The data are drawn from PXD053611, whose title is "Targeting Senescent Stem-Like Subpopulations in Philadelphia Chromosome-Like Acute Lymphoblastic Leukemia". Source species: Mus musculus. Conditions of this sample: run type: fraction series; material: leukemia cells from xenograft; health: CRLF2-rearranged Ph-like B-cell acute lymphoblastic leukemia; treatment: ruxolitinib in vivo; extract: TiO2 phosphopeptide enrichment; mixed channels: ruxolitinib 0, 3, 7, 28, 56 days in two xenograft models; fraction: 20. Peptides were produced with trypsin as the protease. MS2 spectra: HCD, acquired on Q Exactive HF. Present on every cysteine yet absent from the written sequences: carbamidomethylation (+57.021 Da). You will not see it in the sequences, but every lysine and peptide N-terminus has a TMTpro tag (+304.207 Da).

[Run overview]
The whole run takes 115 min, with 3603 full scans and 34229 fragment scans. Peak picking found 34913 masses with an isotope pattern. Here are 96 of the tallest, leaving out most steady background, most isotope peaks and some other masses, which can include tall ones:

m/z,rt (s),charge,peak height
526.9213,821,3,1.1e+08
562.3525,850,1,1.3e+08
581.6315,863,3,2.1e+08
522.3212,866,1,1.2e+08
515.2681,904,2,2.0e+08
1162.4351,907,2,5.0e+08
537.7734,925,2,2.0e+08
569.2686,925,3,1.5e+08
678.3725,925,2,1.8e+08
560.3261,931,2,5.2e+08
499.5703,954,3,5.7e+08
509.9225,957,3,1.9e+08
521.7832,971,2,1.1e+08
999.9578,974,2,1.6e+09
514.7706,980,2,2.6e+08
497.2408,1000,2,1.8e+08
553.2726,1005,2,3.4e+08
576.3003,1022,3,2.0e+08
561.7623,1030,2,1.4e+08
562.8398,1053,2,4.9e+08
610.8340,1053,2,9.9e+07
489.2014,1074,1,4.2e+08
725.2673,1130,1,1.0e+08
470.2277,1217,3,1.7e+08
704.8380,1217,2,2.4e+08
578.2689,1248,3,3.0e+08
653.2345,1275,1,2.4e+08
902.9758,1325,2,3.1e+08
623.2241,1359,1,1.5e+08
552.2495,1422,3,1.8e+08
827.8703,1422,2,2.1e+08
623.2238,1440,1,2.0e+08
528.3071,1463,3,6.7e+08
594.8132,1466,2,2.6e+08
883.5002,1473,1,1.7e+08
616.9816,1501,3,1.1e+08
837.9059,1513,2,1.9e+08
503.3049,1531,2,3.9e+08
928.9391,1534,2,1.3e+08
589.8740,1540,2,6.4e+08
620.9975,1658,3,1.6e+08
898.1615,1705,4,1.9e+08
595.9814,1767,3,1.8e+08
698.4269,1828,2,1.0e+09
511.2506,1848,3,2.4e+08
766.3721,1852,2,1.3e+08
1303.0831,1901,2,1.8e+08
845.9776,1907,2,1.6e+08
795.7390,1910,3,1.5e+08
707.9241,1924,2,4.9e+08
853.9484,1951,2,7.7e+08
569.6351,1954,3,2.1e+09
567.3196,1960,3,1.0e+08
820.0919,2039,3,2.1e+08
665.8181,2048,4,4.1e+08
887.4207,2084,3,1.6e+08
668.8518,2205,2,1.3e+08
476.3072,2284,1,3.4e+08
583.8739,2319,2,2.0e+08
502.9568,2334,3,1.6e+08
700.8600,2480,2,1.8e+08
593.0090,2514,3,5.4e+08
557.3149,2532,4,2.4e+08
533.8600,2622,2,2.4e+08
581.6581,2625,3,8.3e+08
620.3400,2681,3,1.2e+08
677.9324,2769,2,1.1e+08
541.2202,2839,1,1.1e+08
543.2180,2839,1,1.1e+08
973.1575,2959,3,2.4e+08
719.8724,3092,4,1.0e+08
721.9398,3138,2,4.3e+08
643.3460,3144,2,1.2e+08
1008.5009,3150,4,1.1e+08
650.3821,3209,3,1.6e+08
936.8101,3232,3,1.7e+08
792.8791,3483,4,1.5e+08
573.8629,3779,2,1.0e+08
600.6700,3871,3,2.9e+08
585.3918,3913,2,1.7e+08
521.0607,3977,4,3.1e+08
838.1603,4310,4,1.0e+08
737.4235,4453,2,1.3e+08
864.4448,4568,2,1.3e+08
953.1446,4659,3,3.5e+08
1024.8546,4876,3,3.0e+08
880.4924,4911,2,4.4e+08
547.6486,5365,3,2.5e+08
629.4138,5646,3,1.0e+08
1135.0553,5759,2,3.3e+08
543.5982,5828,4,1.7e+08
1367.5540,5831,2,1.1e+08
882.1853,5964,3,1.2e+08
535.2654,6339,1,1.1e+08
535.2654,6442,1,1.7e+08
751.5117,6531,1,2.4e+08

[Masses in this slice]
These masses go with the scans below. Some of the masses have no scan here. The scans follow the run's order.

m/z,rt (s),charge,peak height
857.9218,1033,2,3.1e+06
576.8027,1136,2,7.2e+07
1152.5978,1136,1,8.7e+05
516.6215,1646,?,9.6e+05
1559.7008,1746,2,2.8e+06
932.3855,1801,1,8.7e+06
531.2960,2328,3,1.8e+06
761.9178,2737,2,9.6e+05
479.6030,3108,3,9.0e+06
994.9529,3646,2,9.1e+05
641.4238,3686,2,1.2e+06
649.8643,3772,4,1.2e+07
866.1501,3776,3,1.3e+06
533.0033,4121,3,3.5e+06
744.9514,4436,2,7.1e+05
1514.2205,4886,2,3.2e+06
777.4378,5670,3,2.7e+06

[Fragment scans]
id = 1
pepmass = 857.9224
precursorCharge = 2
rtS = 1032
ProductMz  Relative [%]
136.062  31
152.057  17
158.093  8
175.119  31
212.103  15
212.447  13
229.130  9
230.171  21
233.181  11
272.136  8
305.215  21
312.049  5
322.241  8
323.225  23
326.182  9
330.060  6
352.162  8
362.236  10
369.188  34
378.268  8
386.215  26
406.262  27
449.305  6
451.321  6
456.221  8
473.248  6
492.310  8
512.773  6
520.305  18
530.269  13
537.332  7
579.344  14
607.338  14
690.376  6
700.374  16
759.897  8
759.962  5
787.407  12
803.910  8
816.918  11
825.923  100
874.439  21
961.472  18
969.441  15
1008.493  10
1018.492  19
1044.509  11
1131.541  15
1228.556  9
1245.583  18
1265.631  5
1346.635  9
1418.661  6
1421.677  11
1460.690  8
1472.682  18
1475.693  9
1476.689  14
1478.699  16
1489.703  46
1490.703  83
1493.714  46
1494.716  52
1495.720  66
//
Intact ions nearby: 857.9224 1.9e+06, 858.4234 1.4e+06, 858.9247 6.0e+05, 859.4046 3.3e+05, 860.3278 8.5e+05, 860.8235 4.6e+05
Putative IDs:
1. TNSM[Oxidation]SSSGLGSPNR, 99%
Peak labels:
175.119 y1 +R
386.215 y3 +PN
473.248 y4 +S
530.269 y5 +G
700.374 y7 +GL
787.407 y8 +S
874.439 y9 +S
961.472 y10 +S
406.262 b1 +T
520.305 b2 +N
607.338 b3 +S
158.093 y1-NH3
272.136 y2-NH3
369.188 y3-NH3
456.221 y4-NH3
1044.509 y11-CH4SO
1131.541 y12-CH4SO
1245.583 y13-CH4SO
690.376 b4-CH4SO
1008.493 b8-CH4SO
1265.631 b11-CH4SO
378.268 a1
492.310 a2
579.344 a3
825.923 precursor-CH4SO²⁺
305.215 intact tag

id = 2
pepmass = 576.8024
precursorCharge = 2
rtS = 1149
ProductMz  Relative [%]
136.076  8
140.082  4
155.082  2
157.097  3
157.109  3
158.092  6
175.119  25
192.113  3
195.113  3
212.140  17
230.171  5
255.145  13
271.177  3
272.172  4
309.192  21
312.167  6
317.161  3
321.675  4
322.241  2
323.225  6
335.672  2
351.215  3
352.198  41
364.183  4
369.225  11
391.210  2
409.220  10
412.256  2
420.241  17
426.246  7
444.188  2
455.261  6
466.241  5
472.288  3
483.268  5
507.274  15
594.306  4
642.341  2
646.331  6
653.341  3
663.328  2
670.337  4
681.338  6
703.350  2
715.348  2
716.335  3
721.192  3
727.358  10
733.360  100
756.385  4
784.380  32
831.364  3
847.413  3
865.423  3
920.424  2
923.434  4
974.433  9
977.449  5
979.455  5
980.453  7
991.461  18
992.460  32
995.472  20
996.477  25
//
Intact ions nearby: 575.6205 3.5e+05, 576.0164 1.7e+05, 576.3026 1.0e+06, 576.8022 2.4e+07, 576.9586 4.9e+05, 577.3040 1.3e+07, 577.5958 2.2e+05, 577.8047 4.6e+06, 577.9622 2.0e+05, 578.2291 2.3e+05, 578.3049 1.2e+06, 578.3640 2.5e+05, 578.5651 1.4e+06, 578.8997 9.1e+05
Putative IDs:
1. DSYGGPPR, 99%
Peak labels:
175.119 y1 +R
272.172 y2 +P
369.225 y3 +P
426.246 y4 +G
483.268 y5 +G
646.331 y6 +Y
733.360 y7 +S
420.241 b1 +D
507.274 b2 +S
670.337 b3 +Y
727.358 b4 +G
784.380 b5 +G
157.109 y1-H2O
158.092 y1-NH3
255.145 y2-NH3
351.215 y3-H2O
352.198 y3-NH3
409.220 y4-NH3
466.241 y5-NH3
715.348 y7-H2O
716.335 y7-NH3
642.341 a3
756.385 a5
155.082 internal GP
195.113 internal PP
136.076 imm Y

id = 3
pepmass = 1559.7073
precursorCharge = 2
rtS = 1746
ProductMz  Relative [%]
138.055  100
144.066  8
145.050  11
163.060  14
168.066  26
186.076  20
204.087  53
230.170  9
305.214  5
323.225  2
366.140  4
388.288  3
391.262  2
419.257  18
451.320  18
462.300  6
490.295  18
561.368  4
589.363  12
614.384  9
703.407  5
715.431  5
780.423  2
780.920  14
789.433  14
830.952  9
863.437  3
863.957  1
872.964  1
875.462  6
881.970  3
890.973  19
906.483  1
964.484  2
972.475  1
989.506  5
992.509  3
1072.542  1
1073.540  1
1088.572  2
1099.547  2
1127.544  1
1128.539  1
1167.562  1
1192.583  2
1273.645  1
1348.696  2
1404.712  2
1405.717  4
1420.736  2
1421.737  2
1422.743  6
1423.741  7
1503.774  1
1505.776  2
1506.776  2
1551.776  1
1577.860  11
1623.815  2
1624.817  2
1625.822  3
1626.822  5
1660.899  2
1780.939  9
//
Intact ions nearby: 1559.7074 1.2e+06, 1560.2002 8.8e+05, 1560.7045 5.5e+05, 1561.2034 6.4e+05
Putative IDs:
1. NAVN[Glycan:HexNAc2Hex7]CTYK, 90%
Peak labels:
451.320 y1 +K
614.384 y2 +Y
715.431 y3 +T
875.462 y4 +C
989.506 y5 +N
1088.572 y6 +V
419.257 b1 +N
490.295 b2 +A
589.363 b3 +V
703.407 b4 +N
863.437 b5 +C
964.484 b6 +T
1127.544 b7 +Y
972.475 y5-NH3
391.262 a1
462.300 a2
561.368 a3
1099.547 a7
138.055 HexNAc fragment
144.066 HexNAc fragment
168.066 HexNAc-2H2O
186.076 HexNAc-H2O
204.087 HexNAc
366.140 HexHexNAc
789.433 Y0²⁺
890.973 Y1²⁺
992.509 Y2²⁺
1073.540 Y3²⁺
1577.860 Y0
1780.939 Y1
305.214 intact tag
1128.539 b7+i

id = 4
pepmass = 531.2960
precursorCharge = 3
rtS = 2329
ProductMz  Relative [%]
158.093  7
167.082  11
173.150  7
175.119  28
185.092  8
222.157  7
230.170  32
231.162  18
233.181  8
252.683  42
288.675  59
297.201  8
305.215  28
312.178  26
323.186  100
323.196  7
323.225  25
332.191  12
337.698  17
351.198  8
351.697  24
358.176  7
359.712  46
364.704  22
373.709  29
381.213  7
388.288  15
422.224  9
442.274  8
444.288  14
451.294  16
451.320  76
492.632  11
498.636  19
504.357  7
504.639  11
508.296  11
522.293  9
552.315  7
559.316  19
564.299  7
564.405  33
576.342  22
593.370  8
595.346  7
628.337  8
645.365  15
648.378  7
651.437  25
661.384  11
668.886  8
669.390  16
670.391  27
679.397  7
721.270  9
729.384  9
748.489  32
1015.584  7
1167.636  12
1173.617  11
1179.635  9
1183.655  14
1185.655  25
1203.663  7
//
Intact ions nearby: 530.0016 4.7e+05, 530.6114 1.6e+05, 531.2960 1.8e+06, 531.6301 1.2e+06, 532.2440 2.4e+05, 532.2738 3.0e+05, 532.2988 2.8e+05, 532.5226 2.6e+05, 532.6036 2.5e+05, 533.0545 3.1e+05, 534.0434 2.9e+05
Putative IDs:
1. RDS[Phospho]TPSLK, 70%
2. RDST[Phospho]PSLK, 25%
The fragments leave the site open.
Peak labels, assuming the first:
451.320 y1 +K
564.405 y2 +L
651.437 y3 +S
748.489 y4 +P
231.162 b1²⁺ +R
576.342 b2 +D
288.675 b2²⁺
559.316 b2-NH3
645.365 b3-H3PO4
323.186 b3-H3PO4²⁺
373.709 b4-H3PO4²⁺
522.293 b7-H3PO4²⁺
498.636 precursor-H3PO4³⁺
305.215 intact tag

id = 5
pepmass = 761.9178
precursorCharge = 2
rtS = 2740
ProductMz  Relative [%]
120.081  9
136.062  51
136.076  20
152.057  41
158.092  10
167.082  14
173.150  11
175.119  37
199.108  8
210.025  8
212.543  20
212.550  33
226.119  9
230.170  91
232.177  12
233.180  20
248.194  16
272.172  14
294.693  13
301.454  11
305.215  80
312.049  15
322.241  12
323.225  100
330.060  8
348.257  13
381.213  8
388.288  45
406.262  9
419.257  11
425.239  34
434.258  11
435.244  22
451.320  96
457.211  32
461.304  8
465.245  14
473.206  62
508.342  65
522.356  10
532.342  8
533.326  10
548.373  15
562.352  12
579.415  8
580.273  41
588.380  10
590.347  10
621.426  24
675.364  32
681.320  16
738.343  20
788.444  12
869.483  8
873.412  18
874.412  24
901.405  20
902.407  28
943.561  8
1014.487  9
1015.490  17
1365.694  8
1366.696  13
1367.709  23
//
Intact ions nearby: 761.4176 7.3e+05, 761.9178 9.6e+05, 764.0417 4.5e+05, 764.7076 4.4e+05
Putative IDs:
1. CESGYIGK as its M+1 isotope, 99%
Peak labels:
451.320 y1 +K
508.342 y2 +G
621.426 y3 +I
465.245 b1 +C
681.320 b3 +ES
738.343 b4 +G
901.405 b5 +Y
1014.487 b6 +I
873.412 a5
136.076 imm Y
305.215 intact tag
874.412 a5+i
902.407 b5+i
1015.490 b6+i

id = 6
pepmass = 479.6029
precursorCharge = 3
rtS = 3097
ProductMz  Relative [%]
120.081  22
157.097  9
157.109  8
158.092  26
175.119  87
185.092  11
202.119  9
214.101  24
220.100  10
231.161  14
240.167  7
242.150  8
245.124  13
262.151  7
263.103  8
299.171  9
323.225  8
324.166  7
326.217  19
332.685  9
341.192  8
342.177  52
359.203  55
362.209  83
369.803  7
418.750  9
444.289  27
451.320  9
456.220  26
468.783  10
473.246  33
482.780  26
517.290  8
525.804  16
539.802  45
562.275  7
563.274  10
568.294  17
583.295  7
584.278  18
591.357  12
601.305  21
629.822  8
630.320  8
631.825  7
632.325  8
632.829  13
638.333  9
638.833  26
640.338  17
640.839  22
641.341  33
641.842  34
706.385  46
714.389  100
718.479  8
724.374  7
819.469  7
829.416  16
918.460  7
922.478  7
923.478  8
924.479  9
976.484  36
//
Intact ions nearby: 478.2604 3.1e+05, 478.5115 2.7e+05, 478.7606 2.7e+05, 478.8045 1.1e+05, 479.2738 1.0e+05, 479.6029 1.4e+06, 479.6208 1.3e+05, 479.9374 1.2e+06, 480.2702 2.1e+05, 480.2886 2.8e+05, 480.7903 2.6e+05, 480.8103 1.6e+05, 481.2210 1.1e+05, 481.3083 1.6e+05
Putative IDs:
1. RFDLQNPSR, 99%
Peak labels:
175.119 y1 +R
262.151 y2 +S
359.203 y3 +P
473.246 y4 +N
601.305 y5 +Q
714.389 y6 +L
829.416 y7 +D
976.484 y8 +F
231.161 b1²⁺ +R
362.209 b3²⁺ +FD
418.750 b4²⁺ +L
482.780 b5²⁺ +Q
539.802 b6²⁺ +N
157.109 y1-H2O
158.092 y1-NH3
245.124 y2-NH3
341.192 y3-H2O
342.177 y3-NH3
456.220 y4-NH3
583.295 y5-H2O
584.278 y5-NH3
591.357 b2-NH3
706.385 b3-NH3
819.469 b4-NH3
157.097 internal PS-CO
185.092 internal PS
242.150 internal LQ
263.103 internal FD
120.081 imm F

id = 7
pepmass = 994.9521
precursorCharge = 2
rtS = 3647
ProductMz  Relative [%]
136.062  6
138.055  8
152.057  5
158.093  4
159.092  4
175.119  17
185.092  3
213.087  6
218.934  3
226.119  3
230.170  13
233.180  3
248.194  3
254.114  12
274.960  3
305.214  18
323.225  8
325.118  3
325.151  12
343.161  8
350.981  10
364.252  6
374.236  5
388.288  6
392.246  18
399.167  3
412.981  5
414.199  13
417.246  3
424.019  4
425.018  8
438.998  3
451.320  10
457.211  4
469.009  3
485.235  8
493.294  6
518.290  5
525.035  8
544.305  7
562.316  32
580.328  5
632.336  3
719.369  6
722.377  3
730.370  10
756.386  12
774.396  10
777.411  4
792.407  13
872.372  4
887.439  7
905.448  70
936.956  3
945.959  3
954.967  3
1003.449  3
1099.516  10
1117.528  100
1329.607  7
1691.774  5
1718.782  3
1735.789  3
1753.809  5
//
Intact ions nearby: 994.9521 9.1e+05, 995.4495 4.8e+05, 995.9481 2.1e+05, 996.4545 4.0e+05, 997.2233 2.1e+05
Putative IDs:
1. STS[Phospho]PDPDWSSQLER, 99%
Peak labels:
175.119 y1 +R
417.246 y3 +LE
632.336 y5 +SQ
719.369 y6 +S
905.448 y7 +W
1117.528 y9 +PD
1329.607 y11 +PD
392.246 b1 +S
493.294 b2 +T
872.372 b5 +S[Phospho]PD
158.093 y1-NH3
887.439 y7-H2O
1003.449 y8-NH3
1099.516 y9-H2O
562.316 b3-H3PO4
774.396 b5-H3PO4
364.252 a1
945.959 precursor-H3PO4²⁺
185.092 internal PD-CO
213.087 internal PD
399.167 internal PDW
159.092 imm W
305.214 intact tag

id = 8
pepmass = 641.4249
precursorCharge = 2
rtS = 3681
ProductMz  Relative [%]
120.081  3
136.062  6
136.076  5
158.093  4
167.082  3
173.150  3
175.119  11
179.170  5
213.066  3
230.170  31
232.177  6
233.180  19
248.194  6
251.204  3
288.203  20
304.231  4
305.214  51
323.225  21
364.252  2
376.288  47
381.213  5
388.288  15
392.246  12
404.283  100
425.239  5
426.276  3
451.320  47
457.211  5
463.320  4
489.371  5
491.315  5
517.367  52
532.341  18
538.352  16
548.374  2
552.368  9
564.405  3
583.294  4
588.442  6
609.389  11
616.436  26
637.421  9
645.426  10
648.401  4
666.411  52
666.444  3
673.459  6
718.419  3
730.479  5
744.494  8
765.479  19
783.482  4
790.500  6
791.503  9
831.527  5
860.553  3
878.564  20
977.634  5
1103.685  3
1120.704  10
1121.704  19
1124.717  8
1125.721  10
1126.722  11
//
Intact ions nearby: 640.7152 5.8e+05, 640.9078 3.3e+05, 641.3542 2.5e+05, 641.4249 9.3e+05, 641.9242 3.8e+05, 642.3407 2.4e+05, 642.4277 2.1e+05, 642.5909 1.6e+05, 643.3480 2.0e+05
Putative IDs:
1. VLVGGTK, 99%
Peak labels:
451.320 y1 +K
552.368 y2 +T
609.389 y3 +G
666.411 y4 +G
765.479 y5 +V
878.564 y6 +L
404.283 b1 +V
517.367 b2 +L
616.436 b3 +V
673.459 b4 +G
730.479 b5 +G
831.527 b6 +T
648.401 y4-H2O
860.553 y6-H2O
376.288 a1
489.371 a2
588.442 a3
305.214 intact tag

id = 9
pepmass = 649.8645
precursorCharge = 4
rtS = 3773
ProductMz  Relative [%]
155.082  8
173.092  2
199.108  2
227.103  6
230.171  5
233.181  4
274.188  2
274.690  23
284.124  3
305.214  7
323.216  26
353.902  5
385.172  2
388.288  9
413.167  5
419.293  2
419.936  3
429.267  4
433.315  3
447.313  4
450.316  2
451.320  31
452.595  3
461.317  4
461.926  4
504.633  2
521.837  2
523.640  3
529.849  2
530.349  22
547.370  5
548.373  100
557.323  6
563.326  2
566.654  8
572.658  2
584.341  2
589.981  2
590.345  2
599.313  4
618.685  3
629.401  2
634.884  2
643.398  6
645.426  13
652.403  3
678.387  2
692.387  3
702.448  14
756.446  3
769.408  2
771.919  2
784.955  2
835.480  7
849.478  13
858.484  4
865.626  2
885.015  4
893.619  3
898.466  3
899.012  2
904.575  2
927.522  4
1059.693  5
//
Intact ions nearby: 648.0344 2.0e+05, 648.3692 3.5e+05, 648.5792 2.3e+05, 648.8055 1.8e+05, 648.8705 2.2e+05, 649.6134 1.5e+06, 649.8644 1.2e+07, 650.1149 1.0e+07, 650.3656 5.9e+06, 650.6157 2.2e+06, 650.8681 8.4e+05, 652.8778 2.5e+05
Putative IDs:
1. RKPS[Phospho]PEPEGEVGPPK, 99%
Peak labels:
451.320 y1 +K
548.373 y2 +P
274.690 y2²⁺
645.426 y3 +P
323.216 y3²⁺
702.448 y4 +G
461.317 b1 +R
893.619 b2 +K
447.313 b2²⁺
692.387 b6²⁺
461.926 b6³⁺
898.466 b10²⁺
599.313 b10³⁺
1059.693 b4-H3PO4
530.349 b4-H3PO4²⁺
643.398 b6-H3PO4²⁺
756.446 b8-H3PO4²⁺
784.955 b9-H3PO4²⁺
849.478 b10-H3PO4²⁺
899.012 b11-H3PO4²⁺
927.522 b12-H3PO4²⁺
865.626 a2
155.082 internal GP
199.108 internal PE-CO
227.103 internal PE
284.124 internal PEG
413.167 internal EPEG
305.214 intact tag

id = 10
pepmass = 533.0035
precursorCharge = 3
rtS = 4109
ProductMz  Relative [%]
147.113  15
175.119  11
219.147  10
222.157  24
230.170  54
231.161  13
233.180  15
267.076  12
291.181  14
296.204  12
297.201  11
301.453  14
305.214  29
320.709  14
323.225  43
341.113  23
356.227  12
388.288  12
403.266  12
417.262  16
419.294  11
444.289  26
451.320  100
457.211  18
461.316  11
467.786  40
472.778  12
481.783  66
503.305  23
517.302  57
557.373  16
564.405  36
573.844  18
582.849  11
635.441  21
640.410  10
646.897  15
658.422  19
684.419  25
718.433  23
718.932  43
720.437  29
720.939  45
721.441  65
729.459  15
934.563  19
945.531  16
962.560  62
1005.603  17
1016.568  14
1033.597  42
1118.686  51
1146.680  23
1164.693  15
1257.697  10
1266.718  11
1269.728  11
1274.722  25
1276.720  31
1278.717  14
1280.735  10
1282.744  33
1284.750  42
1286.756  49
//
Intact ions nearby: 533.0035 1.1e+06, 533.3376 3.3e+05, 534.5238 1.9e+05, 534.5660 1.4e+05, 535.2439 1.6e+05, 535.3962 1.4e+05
Putative IDs:
1. RITASEALK, 99%
Peak labels:
451.320 y1 +K
564.405 y2 +L
635.441 y3 +A
461.316 b1 +R
231.161 b1²⁺
417.262 b5²⁺
962.560 b6 +E
481.783 b6²⁺
1033.597 b7 +A
517.302 b7²⁺
1146.680 b8 +L
573.844 b8²⁺
557.373 b2-NH3
658.422 b3-NH3
729.459 b4-NH3
945.531 b6-NH3
472.778 b6-H2O²⁺
1016.568 b7-NH3
934.563 a6
1005.603 a7
1118.686 a8
305.214 intact tag

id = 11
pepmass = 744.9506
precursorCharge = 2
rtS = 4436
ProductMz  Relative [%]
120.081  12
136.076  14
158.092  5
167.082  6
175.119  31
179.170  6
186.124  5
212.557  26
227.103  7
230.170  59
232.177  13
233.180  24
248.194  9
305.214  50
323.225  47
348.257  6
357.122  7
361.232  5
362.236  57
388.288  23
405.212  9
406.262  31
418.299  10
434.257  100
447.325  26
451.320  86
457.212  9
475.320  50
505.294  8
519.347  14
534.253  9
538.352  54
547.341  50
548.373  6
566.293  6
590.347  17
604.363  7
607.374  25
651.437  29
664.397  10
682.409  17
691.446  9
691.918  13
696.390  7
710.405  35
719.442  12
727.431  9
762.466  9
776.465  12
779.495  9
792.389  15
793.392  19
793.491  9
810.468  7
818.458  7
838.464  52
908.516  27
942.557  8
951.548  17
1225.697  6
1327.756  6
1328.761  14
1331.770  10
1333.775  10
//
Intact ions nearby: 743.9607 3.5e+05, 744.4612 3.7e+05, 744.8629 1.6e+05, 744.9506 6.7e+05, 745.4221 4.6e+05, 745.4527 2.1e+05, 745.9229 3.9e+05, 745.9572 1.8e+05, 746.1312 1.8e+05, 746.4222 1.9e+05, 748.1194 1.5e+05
Putative IDs:
1. ELYQLSK, 99%
Peak labels:
451.320 y1 +K
538.352 y2 +S
651.437 y3 +L
779.495 y4 +Q
942.557 y5 +Y
434.257 b1 +E
547.341 b2 +L
710.405 b3 +Y
838.464 b4 +Q
951.548 b5 +L
762.466 y4-NH3
406.262 a1
519.347 a2
682.409 a3
810.468 a4
405.212 internal LYQ
136.076 imm Y
305.214 intact tag

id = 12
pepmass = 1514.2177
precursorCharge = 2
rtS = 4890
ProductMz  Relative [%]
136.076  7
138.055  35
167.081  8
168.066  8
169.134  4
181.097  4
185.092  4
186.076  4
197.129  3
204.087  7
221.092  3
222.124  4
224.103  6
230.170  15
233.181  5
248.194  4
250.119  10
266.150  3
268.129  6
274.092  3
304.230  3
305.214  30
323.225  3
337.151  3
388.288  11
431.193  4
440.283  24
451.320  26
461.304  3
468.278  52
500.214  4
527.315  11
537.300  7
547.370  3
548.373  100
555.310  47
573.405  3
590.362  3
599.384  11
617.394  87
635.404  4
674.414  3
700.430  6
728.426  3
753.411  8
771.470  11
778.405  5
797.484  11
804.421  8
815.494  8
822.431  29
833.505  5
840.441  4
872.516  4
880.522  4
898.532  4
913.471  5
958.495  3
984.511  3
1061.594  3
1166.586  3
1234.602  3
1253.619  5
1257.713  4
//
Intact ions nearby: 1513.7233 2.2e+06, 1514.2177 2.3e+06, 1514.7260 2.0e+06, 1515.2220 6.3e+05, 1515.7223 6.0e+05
Putative IDs:
1. YSPTSPTYS[Phospho]PTSPVYT[Phospho]PTSPK as its M+1 isotope, 10%
2. YSPTSPTYSPTS[Phospho]PVYT[Phospho]PTSPK as its M+1 isotope, 10%
3. YSPTSPTYS[Phospho]PTSPVYTPTS[Phospho]PK as its M+1 isotope, 5%
4. YSPTSPTYSPTS[Phospho]PVYTPTS[Phospho]PK as its M+1 isotope, 5%
The fragments leave the site open.
Peak labels, assuming the first:
451.320 y1 +K
548.373 y2 +P
635.404 y3 +S
833.505 y5 +PT
468.278 b1 +Y
555.310 b2 +S
753.411 b4 +PT
840.441 b5 +S
617.394 y3-H2O
815.494 y5-H2O
537.300 b2-H2O
822.431 b5-H2O
440.283 a1
527.315 a2
167.081 internal SP-H2O
169.134 internal PV-CO
185.092 internal SP
197.129 internal PV
136.076 imm Y
305.214 intact tag

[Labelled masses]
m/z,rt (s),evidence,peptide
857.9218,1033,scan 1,TNSM[Oxidation]SSSGLGSPNR
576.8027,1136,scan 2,DSYGGPPR
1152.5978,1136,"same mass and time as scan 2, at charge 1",DSYGGPPR
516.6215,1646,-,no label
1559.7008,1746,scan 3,NAVN[Glycan:HexNAc2Hex7]CTYK
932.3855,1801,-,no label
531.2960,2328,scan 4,RDS[Phospho]TPSLK (site uncertain)
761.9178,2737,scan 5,CESGYIGK as its M+1 isotope
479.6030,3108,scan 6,RFDLQNPSR
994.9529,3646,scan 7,STS[Phospho]PDPDWSSQLER
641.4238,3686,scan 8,VLVGGTK
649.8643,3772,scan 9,RKPS[Phospho]PEPEGEVGPPK
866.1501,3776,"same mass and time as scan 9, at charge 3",RKPS[Phospho]PEPEGEVGPPK
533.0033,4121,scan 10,RITASEALK
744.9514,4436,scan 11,ELYQLSK
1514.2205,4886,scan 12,YSPTSPTYS[Phospho]PTSPVYT[Phospho]PTSPK as its M+1 isotope (only a guess)
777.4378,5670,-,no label